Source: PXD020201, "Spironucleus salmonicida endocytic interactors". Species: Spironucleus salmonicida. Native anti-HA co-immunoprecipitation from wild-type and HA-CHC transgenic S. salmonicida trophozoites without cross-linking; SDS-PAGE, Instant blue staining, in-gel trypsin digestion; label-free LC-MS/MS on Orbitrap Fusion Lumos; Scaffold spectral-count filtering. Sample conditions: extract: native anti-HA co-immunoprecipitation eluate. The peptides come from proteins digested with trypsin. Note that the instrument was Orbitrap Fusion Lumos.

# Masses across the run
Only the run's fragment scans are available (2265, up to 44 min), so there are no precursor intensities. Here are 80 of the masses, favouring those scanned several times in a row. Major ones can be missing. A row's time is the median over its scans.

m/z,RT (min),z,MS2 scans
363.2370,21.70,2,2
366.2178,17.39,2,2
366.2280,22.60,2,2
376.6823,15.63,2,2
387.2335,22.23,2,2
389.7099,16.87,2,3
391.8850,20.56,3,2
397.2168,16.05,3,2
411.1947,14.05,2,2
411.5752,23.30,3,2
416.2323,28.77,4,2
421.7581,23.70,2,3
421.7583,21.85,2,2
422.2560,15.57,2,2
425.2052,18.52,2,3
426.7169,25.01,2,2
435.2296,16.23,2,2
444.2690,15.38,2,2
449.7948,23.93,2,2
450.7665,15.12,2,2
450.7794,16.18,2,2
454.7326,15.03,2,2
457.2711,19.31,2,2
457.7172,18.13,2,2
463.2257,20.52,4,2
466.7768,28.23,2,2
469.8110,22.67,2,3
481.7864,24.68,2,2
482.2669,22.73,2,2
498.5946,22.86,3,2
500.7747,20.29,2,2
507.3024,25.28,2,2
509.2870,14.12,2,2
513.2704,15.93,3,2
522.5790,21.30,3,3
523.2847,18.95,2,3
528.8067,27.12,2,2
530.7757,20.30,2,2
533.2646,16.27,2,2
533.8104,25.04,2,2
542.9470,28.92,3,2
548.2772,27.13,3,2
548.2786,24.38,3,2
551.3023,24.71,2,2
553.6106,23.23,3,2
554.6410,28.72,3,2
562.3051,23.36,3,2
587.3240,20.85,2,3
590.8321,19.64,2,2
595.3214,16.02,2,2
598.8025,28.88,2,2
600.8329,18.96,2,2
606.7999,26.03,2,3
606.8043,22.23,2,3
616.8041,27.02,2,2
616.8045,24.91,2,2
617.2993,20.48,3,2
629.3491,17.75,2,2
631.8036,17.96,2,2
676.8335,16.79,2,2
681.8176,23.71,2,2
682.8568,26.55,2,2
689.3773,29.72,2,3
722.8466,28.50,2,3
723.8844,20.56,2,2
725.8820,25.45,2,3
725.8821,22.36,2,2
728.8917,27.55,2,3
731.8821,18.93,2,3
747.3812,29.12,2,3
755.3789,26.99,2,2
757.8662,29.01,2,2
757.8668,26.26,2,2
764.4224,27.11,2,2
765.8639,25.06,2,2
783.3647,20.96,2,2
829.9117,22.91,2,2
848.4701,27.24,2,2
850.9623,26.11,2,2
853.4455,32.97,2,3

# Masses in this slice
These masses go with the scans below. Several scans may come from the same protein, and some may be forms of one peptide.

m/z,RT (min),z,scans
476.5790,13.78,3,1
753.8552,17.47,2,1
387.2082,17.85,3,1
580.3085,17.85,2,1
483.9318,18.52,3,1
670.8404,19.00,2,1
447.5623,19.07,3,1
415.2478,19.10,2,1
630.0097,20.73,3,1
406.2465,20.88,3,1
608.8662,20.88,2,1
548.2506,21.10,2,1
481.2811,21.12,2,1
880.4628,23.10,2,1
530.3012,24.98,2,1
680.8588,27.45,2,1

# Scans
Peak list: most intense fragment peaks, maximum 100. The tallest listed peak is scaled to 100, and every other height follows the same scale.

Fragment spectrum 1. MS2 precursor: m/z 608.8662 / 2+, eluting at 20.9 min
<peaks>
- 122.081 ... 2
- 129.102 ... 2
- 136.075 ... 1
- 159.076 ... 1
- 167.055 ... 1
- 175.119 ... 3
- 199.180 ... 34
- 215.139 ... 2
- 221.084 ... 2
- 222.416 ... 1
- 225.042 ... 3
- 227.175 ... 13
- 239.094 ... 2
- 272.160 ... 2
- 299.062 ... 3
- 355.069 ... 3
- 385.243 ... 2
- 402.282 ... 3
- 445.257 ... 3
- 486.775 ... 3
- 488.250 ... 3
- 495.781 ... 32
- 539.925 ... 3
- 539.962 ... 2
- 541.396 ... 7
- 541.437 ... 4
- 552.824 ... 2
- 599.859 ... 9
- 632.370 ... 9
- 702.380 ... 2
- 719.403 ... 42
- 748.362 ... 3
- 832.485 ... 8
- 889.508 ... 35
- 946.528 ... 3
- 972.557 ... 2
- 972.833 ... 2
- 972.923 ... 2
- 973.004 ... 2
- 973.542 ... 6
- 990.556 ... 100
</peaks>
Top hit: LITGLSTEKVR - confident, 99%
What each peak is: int TG at 159.076, y1 at 175.119, a2 at 199.180, int IT at 215.139, b2 at 227.175, int ITG at 272.160, b4 at 385.243, y3 at 402.282, y8^2 at 445.257, y9-H2O^2 at 486.775, y9^2 at 495.781, precursor-H2O^2 at 599.859, y5 at 632.370, y6-NH3 at 702.380, y6 at 719.403, y7 at 832.485, y8 at 889.508, y9 at 990.556

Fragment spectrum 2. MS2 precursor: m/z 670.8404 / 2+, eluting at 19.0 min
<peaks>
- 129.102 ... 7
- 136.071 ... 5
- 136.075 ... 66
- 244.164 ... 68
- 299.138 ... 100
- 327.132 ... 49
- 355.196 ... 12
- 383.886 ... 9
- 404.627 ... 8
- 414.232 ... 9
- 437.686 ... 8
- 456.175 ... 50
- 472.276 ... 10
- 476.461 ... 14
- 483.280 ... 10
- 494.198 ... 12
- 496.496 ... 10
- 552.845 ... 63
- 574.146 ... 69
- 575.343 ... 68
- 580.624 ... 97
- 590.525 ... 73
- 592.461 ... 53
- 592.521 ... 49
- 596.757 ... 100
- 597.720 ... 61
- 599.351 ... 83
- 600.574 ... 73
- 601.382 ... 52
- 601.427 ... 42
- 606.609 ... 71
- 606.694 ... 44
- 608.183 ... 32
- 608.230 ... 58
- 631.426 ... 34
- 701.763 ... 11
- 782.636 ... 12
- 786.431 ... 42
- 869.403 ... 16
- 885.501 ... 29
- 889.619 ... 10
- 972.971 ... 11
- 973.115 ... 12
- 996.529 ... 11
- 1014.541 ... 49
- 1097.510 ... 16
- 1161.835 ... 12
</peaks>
Top hit: YYEVAKDVEPK - confident, 99%
What each peak is: y1-H2O at 129.102, immonium Y at 136.075, y2 at 244.164, a2 at 299.138, b2 at 327.132, y3-H2O at 355.196, int VAKD at 414.232, b3 at 456.175, y4 at 472.276, y7 at 786.431, b7 at 869.403, y8 at 885.501, y9-H2O at 996.529, y9 at 1014.541, b9 at 1097.510

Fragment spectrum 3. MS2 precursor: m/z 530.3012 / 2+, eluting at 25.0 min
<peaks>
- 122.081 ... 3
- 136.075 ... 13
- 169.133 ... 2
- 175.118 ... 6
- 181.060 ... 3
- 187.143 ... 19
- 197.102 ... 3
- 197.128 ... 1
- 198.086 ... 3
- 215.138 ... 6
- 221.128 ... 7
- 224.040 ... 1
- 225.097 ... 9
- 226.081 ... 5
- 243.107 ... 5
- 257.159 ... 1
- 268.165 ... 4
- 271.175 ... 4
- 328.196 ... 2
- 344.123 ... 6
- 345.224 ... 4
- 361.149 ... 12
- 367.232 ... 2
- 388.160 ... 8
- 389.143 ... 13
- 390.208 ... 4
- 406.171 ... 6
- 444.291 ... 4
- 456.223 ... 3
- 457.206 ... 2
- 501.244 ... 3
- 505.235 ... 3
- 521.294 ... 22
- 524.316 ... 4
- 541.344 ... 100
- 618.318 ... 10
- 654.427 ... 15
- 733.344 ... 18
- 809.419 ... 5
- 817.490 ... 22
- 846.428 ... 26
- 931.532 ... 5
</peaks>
Top hit: QNYLPVAVR - confident, 99%
What each peak is: immonium Y at 136.075, int PV-CO at 169.133, y1 at 175.118, int PV at 197.128, b2-H2O at 225.097, b2-NH3 at 226.081, b2 at 243.107, y2-NH3 at 257.159, int PVA at 268.165, y5^2 at 271.175, y3-NH3 at 328.196, y3 at 345.224, int PVAV at 367.232, b3-H2O at 388.160, b3-NH3 at 389.143, b3 at 406.171, y4 at 444.291, b4-H2O at 501.244, precursor-H2O^2 at 521.294, y5-NH3 at 524.316, y5 at 541.344, y6 at 654.427, y7 at 817.490, y8 at 931.532

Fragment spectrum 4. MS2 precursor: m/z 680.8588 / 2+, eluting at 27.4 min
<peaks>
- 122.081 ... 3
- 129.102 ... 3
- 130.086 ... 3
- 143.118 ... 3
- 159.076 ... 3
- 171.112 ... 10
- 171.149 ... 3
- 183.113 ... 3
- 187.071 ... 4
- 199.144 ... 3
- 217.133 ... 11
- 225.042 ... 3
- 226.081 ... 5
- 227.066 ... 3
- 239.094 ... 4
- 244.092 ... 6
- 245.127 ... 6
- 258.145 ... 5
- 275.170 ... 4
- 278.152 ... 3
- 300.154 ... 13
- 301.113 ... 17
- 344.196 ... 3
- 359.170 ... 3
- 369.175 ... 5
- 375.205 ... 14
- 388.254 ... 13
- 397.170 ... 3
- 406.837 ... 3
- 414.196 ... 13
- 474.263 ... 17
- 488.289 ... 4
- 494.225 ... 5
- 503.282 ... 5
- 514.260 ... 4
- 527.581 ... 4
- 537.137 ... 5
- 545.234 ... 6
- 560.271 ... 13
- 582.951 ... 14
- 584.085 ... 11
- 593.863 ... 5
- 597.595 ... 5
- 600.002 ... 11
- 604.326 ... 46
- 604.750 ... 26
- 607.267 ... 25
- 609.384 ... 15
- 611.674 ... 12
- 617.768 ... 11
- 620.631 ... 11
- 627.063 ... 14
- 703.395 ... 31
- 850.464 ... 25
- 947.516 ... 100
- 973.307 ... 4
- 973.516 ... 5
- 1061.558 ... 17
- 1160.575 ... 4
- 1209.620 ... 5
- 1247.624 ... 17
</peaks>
Top hit: IGENPFVTDLQK - confident, 99%
What each peak is: y1-H2O at 129.102, y1-NH3 at 130.086, a2 at 143.118, int GE-CO at 159.076, b2 at 171.112, int GE at 187.071, int PF-CO at 217.133, int EN-H2O at 226.081, int EN at 244.092, int PF at 245.127, y2-NH3 at 258.145, y2 at 275.170, b3 at 300.154, int GEN at 301.113, int PFV at 344.196, int NPF at 359.170, y3 at 388.254, b4-NH3 at 397.170, b4 at 414.196, y8^2 at 474.263, b5-NH3 at 494.225, y4 at 503.282, int PFVTD at 560.271, y5 at 604.326, y6 at 703.395, y7 at 850.464, y8 at 947.516, y9 at 1061.558, y11 at 1247.624

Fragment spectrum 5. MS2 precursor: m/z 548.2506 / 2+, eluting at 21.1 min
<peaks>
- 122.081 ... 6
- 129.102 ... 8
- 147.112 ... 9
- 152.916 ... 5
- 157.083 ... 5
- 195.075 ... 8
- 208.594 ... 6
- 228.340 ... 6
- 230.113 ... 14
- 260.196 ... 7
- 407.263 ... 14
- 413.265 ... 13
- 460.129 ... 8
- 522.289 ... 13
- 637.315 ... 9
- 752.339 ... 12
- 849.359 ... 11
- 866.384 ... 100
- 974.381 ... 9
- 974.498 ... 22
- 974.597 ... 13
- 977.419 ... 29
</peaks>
Top hit: TQNDDDFLK - confident, 99%
What each peak is: y1-H2O at 129.102, y1 at 147.112, b2 at 230.113, y2 at 260.196, y3 at 407.263, int NDDD at 460.129, y4 at 522.289, y5 at 637.315, y6 at 752.339, y7-NH3 at 849.359, y7 at 866.384, y8-NH3 at 977.419

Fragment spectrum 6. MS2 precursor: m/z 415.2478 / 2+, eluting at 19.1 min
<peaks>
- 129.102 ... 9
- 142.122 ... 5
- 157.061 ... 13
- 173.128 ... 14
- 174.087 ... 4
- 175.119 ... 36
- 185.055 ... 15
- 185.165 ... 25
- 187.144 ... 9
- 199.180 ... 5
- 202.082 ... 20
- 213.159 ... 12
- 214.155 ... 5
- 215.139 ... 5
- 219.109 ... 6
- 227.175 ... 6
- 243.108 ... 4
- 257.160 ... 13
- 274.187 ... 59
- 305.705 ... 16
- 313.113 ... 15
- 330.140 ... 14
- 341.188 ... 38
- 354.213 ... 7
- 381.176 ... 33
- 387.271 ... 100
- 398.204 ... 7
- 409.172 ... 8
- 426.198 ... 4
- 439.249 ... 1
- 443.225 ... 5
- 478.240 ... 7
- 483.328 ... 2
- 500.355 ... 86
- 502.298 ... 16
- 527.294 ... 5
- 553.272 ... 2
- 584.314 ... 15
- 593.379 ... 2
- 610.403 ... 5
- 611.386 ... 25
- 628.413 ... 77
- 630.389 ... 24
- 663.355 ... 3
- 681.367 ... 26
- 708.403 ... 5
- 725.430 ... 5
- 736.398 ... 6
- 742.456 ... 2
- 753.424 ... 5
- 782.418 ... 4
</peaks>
Top hit: SNQLIVR - confident, 99%
What each peak is: a2 at 174.087, y1 at 175.119, b2-NH3 at 185.055, int IV-CO at 185.165, int LI-CO at 199.180, b2 at 202.082, int IV at 213.159, int LI at 227.175, int NQ at 243.108, y2-NH3 at 257.160, y2 at 274.187, b3-NH3 at 313.113, b3 at 330.140, y3 at 387.271, b4-NH3 at 426.198, b4 at 443.225, y4-NH3 at 483.328, y4 at 500.355, y5-NH3 at 611.386, y5 at 628.413, y6-NH3 at 725.430, y6 at 742.456

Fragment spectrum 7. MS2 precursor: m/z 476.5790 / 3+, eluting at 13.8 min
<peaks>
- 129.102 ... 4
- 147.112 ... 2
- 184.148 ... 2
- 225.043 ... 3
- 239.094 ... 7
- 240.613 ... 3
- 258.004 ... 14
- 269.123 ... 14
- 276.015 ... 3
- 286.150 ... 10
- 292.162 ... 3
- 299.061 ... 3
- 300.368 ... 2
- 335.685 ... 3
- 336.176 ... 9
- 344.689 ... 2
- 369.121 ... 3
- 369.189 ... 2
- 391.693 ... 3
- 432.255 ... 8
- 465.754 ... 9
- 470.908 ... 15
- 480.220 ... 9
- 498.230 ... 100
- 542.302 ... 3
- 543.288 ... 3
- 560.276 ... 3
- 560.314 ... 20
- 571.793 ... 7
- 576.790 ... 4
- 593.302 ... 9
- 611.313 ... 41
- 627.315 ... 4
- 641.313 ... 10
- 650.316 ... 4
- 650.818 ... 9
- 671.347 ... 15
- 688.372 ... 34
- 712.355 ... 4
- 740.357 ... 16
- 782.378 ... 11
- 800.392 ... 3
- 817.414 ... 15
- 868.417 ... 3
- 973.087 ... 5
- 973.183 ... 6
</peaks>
Top hit: ERPDIEQQREK - confident, 99%
What each peak is: y1-H2O at 129.102, y1 at 147.112, b4-H2O^2 at 240.613, b2-NH3 at 269.123, b2 at 286.150, y5-H2O^2 at 335.685, y5-NH3^2 at 336.176, y5^2 at 344.689, int RPD at 369.189, y3 at 432.255, y7^2 at 465.754, b4-H2O at 480.220, b4 at 498.230, y4-H2O at 542.302, y4-NH3 at 543.288, y4 at 560.314, y9^2 at 571.793, b9^2 at 576.790, b5-H2O at 593.302, b5 at 611.313, b10^2 at 641.313, y5-NH3 at 671.347, y5 at 688.372, b6 at 740.357, y6-NH3 at 800.392, y6 at 817.414, b7 at 868.417

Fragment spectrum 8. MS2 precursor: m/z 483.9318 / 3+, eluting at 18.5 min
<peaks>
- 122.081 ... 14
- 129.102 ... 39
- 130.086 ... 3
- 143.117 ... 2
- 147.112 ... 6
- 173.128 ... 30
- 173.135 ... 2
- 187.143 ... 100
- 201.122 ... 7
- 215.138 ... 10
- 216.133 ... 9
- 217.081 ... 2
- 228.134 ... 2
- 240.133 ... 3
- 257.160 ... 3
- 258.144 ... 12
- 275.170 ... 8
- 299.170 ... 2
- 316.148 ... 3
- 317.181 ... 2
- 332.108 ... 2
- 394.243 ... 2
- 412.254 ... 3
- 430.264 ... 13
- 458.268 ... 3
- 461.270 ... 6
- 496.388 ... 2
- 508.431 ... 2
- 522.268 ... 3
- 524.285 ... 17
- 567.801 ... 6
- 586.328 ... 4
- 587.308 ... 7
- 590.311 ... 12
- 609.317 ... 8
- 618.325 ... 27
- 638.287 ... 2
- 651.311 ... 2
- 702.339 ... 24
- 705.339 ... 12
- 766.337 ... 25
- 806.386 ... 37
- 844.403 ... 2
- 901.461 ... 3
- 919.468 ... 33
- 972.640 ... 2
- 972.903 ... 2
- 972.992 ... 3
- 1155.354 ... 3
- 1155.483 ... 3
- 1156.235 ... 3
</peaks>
Top hit: TITSKLTDESVQK - confident, 99%
What each peak is: y1-H2O at 129.102, y1-NH3 at 130.086, y1 at 147.112, a2 at 187.143, b2 at 215.138, int SK at 216.133, int TD at 217.081, int VQ at 228.134, y2-H2O at 257.160, y2-NH3 at 258.144, y2 at 275.170, int TSK-H2O at 299.170, int TSK at 317.181, int DES at 332.108, int ITSK at 430.264, y4 at 461.270, y9^2 at 524.285, y10^2 at 567.801, y5 at 590.311, y11-H2O^2 at 609.317, y11^2 at 618.325, y6 at 705.339, y7 at 806.386, y8-H2O at 901.461, y8 at 919.468
Probably co-isolated: SLDESLM[Oxidation]R, charge 2, m/z 483.73; its peaks: b2 at 201.122, b3 at 316.148, y4 at 522.268, y5 at 651.311, y6 at 766.337

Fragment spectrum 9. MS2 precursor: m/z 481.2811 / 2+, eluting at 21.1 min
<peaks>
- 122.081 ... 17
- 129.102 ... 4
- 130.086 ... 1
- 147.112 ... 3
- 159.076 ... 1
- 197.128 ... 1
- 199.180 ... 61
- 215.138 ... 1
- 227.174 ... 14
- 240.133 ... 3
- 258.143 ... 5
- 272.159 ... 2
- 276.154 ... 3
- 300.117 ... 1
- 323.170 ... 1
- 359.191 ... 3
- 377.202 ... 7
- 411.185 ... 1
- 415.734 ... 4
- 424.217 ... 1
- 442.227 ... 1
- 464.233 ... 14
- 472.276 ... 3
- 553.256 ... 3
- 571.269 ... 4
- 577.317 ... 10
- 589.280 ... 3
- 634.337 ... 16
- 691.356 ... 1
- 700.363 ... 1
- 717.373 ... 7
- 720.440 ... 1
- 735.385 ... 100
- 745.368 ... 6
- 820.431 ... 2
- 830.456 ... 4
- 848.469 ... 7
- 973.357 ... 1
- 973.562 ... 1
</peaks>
Against scan 1, this peptide measures about 255.17 Da lighter. The peaks in common include scan 1's b2. Shifted by that mass: that scan's y3 to 147.112 (y1 here), y5 to 377.202 (y3 here), y6 to 464.233 (y4 here), y7 to 577.317 (y5 here), y8 to 634.337 (y6 here).
Top hit: LITGLSTEK - confident, 99%
What each peak is: y1-H2O at 129.102, y1-NH3 at 130.086, y1 at 147.112, int TG at 159.076, int IT-H2O at 197.128, a2 at 199.180, int IT at 215.138, b2 at 227.174, y2-H2O at 258.143, int ITG at 272.159, y2 at 276.154, y3-H2O at 359.191, y3 at 377.202, y8-H2O^2 at 415.734, y4 at 464.233, precursor-H2O^2 at 472.276, y5 at 577.317, y6 at 634.337, y7-H2O at 717.373, y7 at 735.385, y8-H2O at 830.456, y8 at 848.469

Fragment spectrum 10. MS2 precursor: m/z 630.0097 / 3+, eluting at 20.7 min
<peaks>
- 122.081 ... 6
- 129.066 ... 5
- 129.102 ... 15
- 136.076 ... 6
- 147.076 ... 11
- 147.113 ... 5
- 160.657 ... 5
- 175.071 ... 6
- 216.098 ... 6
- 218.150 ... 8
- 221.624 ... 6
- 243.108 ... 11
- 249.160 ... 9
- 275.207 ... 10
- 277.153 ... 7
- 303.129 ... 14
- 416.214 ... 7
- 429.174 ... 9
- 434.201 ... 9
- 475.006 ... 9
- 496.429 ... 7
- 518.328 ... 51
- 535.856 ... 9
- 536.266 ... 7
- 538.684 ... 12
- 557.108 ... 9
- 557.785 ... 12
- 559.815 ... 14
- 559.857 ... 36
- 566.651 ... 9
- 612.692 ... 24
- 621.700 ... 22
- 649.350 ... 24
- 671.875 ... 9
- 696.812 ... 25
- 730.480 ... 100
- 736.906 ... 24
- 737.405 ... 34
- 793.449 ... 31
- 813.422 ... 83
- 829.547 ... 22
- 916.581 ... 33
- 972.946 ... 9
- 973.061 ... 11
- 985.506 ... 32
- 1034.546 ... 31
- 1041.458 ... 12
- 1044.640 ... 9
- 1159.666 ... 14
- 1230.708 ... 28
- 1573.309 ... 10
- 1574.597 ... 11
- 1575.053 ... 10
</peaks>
Top hit: SSQLNQADQSVVIGSVKK - confident, 99%
What each peak is: y1-H2O at 129.102, a2 at 147.076, y1 at 147.113, b2 at 175.071, int SQ at 216.098, int NQ at 243.108, y2 at 275.207, b3 at 303.129, b4 at 416.214, int NQAD at 429.174, y5 at 518.328, y7 at 730.480, y14^2 at 736.906, y14^2 iso1 at 737.405, y15^2 at 793.449, y8 at 829.547, y9 at 916.581, b10-H2O at 1041.458, y10 at 1044.640, y11 at 1159.666, y12 at 1230.708

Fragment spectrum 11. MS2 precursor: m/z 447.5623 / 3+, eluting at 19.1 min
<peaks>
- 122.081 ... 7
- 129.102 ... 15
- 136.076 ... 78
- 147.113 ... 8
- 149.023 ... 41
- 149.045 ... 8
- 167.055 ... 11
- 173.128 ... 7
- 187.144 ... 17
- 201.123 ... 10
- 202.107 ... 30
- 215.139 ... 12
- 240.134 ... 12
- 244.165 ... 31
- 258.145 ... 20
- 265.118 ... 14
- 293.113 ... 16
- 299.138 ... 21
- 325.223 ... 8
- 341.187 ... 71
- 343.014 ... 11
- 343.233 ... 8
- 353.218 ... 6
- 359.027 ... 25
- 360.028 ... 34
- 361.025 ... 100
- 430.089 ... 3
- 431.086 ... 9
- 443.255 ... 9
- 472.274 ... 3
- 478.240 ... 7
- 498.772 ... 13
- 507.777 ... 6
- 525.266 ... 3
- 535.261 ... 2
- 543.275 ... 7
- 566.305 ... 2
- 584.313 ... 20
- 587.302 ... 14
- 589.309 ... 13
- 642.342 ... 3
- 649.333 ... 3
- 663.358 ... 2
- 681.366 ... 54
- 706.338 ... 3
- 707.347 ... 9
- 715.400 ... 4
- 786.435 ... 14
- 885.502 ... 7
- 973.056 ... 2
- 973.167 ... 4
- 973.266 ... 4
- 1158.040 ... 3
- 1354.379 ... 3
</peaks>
The same neutral mass as scan 2, at another charge and at about the same time. Shared peaks include that scan's y2, y4, y7 and y8.
Top hit: YYEVAKDVEPK - fairly confident, 90%; alternatively YYEVAKDEVPK - doubtful, 5%
What each peak is (top candidate): y1-H2O at 129.102, immonium Y at 136.076, y1 at 147.113, y2 at 244.165, a2 at 299.138, y8^2 at 443.255, y4 at 472.274, y9-H2O^2 at 498.772, y9^2 at 507.777, y5 at 587.302, y10^2 at 589.309, y6 at 715.400, y7 at 786.435, y8 at 885.502

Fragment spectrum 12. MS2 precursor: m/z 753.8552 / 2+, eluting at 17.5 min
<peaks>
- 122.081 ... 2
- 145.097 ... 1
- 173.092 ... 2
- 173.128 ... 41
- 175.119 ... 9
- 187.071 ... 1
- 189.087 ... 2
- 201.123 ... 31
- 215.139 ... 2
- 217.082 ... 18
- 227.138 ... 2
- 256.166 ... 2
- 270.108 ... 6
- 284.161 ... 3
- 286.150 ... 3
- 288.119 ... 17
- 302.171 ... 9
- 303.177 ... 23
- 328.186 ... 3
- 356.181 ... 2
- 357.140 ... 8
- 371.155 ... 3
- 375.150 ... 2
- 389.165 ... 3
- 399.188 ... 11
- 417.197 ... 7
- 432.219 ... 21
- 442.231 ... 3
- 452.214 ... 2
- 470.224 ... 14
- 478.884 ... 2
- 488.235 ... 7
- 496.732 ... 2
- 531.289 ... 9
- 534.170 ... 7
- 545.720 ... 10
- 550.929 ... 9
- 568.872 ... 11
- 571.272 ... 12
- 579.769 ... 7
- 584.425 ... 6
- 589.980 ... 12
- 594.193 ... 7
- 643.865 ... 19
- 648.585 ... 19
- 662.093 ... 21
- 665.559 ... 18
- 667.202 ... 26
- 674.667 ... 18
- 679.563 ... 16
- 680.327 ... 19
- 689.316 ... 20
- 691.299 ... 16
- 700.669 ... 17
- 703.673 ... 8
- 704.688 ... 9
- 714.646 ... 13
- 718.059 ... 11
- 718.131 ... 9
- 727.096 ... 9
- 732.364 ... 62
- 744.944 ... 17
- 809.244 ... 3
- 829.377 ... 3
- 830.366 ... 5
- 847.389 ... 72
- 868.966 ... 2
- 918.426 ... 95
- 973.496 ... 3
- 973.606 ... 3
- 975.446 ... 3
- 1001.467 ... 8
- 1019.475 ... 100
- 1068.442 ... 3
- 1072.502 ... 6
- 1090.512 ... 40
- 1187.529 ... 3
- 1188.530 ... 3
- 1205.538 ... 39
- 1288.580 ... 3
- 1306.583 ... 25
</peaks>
Top hit: SLTDATADSNVEQR - confident, 99%
What each peak is: int AT-CO at 145.097, int AT at 173.092, a2 at 173.128, y1 at 175.119, int DA at 187.071, int TD-CO at 189.087, b2 at 201.123, int LT at 215.139, int TD at 217.082, int TDA-H2O at 270.108, b3-H2O at 284.161, y2-NH3 at 286.150, int TDA at 288.119, b3 at 302.171, y2 at 303.177, int TADS at 375.150, int TDAT at 389.165, b4-H2O at 399.188, b4 at 417.197, y3 at 432.219, b5-H2O at 470.224, b5 at 488.235, y4 at 531.289, b6-H2O at 571.272, y6 at 732.364, y7-H2O at 829.377, y7-NH3 at 830.366, y7 at 847.389, y8 at 918.426, y9-H2O at 1001.467, y9 at 1019.475, y10-H2O at 1072.502, y10 at 1090.512, y11 at 1205.538, y12-H2O at 1288.580, y12 at 1306.583

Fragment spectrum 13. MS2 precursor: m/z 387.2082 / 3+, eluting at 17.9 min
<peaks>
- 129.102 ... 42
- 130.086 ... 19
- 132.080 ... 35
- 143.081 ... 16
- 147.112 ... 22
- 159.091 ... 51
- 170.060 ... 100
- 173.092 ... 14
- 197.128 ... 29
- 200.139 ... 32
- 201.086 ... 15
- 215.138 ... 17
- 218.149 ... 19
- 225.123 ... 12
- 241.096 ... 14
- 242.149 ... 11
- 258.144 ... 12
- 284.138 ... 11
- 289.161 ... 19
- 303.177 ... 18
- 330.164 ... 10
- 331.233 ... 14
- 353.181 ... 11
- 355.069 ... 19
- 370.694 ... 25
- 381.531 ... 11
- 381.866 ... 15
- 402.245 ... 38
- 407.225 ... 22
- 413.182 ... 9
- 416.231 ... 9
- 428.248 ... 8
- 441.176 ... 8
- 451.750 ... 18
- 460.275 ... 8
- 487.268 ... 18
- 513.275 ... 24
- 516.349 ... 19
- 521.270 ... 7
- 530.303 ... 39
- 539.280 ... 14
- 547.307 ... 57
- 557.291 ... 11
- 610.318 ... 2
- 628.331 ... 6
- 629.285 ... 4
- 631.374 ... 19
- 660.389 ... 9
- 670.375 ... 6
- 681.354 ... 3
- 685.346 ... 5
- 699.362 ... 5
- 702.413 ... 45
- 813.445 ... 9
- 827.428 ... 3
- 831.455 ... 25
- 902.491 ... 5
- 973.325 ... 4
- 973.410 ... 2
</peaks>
Top hit: WAAEADKLQK - confident, 99%
What each peak is: y1-H2O at 129.102, y1-NH3 at 130.086, y1 at 147.112, immonium W at 159.091, y2-NH3 at 258.144, precursor-NH3^3 at 381.531, precursor-NH3^3 iso1 at 381.866, y7-H2O^2 at 407.225, y7^2 at 416.231, int ADKL at 428.248, y8^2 at 451.750, y9^2 at 487.268, y4 at 516.349, y5 at 631.374, y6 at 702.413, y7-H2O at 813.445, y7 at 831.455, y8 at 902.491

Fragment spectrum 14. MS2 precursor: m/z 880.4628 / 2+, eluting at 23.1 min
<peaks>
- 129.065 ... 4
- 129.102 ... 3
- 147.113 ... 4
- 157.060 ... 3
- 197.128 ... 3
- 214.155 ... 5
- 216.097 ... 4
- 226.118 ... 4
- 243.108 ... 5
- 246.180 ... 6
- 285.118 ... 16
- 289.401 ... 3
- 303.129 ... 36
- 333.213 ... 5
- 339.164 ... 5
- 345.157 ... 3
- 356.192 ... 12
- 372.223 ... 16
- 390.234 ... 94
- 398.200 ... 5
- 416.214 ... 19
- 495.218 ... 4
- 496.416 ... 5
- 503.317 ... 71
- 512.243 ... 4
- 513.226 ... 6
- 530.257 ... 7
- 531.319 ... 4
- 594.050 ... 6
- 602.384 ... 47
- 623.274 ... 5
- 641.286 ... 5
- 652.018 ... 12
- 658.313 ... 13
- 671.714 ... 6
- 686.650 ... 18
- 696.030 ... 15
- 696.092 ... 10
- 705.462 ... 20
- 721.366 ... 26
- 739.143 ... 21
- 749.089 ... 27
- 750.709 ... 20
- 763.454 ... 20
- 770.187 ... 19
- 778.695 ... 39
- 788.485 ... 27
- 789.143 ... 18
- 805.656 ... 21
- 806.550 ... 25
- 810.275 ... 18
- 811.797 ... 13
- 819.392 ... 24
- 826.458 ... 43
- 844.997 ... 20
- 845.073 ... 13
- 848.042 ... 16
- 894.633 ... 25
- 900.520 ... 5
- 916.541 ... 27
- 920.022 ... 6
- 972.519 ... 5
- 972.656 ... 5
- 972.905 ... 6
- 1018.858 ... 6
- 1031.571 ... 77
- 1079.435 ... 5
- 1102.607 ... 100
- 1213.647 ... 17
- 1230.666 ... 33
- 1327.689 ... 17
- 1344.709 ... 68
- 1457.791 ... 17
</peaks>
Compared with scan 10, this peptide measures about 128.10 Da lighter. The peaks in common include that scan's b3, b4 and y1. Shifted by that mass: that scan's y5 to 390.234 (y4 here), y7 to 602.384 (y6 here), y9 to 788.485 (y8 here), y10 to 916.541 (y9 here), y11 to 1031.571 (y10 here).
Top hit: SSQLNQADQSVVIGSVK - confident, 99%
What each peak is: y1-H2O at 129.102, y1 at 147.113, b2-H2O at 157.060, int SQ at 216.097, int NQ at 243.108, y2 at 246.180, b3-H2O at 285.118, b3 at 303.129, y3 at 333.213, int QLN at 356.192, y4-H2O at 372.223, y4 at 390.234, b4-H2O at 398.200, b4 at 416.214, y5 at 503.317, b5-H2O at 512.243, b5-NH3 at 513.226, b5 at 530.257, y6 at 602.384, b6-NH3 at 641.286, b6 at 658.313, y8 at 788.485, y9 at 916.541, y10 at 1031.571, y11 at 1102.607, y12-NH3 at 1213.647, y12 at 1230.666, y13-NH3 at 1327.689, y13 at 1344.709, y14 at 1457.791

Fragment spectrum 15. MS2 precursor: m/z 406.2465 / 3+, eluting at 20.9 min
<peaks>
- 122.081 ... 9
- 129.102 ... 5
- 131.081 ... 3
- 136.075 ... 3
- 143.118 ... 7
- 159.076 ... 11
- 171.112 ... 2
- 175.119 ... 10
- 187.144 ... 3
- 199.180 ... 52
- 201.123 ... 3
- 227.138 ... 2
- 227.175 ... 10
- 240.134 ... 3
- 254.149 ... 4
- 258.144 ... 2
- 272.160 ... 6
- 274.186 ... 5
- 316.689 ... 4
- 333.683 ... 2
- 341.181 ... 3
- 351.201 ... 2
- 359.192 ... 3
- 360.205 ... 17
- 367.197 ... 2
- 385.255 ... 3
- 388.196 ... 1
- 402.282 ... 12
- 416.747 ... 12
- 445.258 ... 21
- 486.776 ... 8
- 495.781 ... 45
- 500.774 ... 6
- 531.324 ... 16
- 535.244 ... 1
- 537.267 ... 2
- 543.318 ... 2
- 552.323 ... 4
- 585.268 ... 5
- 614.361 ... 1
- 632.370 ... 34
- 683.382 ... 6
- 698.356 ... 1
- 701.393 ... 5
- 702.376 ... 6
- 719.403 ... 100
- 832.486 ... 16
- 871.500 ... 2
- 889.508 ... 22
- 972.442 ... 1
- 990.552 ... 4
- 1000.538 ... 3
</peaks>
Same neutral mass as scan 1, at another charge and at about the same time. Recurring here: scan 1's y3, y5, y6, y7, y8, y8^2, y9 and y9^2.
Top hit: LITGLSTEKVR - confident, 99%
What each peak is: int TG-CO at 131.081, int GL-CO at 143.118, int TG at 159.076, int GL at 171.112, y1 at 175.119, a2 at 199.180, int LS at 201.123, b2 at 227.175, int EK-H2O at 240.134, int ITG-H2O at 254.149, int EK at 258.144, int ITG at 272.160, y2 at 274.186, y5^2 at 316.689, int TEK-H2O at 341.181, y6-H2O^2 at 351.201, int TEK at 359.192, y6^2 at 360.205, y3-NH3 at 385.255, y3 at 402.282, y7^2 at 416.747, y8^2 at 445.258, y9-H2O^2 at 486.776, y9^2 at 495.781, y4 at 531.324, y10-H2O^2 at 543.318, y10^2 at 552.323, y5-H2O at 614.361, y5 at 632.370, y6-H2O at 701.393, y6-NH3 at 702.376, y6 at 719.403, y7 at 832.486, y8-H2O at 871.500, y8 at 889.508, y9 at 990.552

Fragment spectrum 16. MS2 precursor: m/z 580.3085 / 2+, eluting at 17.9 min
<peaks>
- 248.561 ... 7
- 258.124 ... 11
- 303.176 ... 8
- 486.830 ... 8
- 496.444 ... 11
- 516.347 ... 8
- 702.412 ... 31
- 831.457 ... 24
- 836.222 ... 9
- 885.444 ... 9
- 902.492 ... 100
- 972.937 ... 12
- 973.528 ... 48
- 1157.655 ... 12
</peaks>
Same neutral mass as scan 13, at another charge and at about the same time. The peaks in common include scan 13's y4, y6, y7 and y8.
Top hit: WAAEADKLQK - confident, 99%
What each peak is: b2 at 258.124, y4 at 516.347, y6 at 702.412, y7 at 831.457, b8 at 885.444, y8 at 902.492, y9 at 973.528

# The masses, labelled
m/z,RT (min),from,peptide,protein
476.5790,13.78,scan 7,ERPDIEQQREK,Dynein heavy chain (A0A9P8M0H3)
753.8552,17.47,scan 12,SLTDATADSNVEQR,Dynein heavy chain (A0A9P8M0H3)
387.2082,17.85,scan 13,WAAEADKLQK,Dynein heavy chain (A0A9P8M0H3)
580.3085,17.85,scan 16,WAAEADKLQK,Dynein heavy chain (A0A9P8M0H3)
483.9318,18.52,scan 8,TITSKLTDESVQK,Dynein heavy chain (A0A9P8M0H3)
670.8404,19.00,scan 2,YYEVAKDVEPK,Dynein heavy chain (A0A9P8M0H3)
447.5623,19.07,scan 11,YYEVAKDVEPK,Dynein heavy chain (A0A9P8M0H3)
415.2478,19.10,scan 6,SNQLIVR,Dynein heavy chain (A0A9P8M0H3)
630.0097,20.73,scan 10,SSQLNQADQSVVIGSVKK,Dynein heavy chain (A0A9P8M0H3)
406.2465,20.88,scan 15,LITGLSTEKVR,Dynein heavy chain (A0A9P8M0H3)
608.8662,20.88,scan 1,LITGLSTEKVR,Dynein heavy chain (A0A9P8M0H3)
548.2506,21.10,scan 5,TQNDDDFLK,Dynein heavy chain (A0A9P8M0H3)
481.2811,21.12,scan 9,LITGLSTEK,Dynein heavy chain (A0A9P8M0H3)
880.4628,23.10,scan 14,SSQLNQADQSVVIGSVK,Dynein heavy chain (A0A9P8M0H3)
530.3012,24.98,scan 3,QNYLPVAVR,Dynein heavy chain (A0A9P8M0H3)
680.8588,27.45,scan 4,IGENPFVTDLQK,Dynein heavy chain (A0A9P8M0H3)

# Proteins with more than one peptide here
- Scans 1, 2, 3, 4, 5, 6, 7, 8, 9, 10, 11, 12, 13, 14, 15 and 16: 13 peptides of Dynein heavy chain (SS50377_20700, A0A9P8M0H3). These scans cover residues 3779-3791, 3809-3819, 3885-3905, 4022-4037, 4138-4148, 4217-4225, 4257-4270, 4360-4377 and 4431-4442 of its 5158 residues.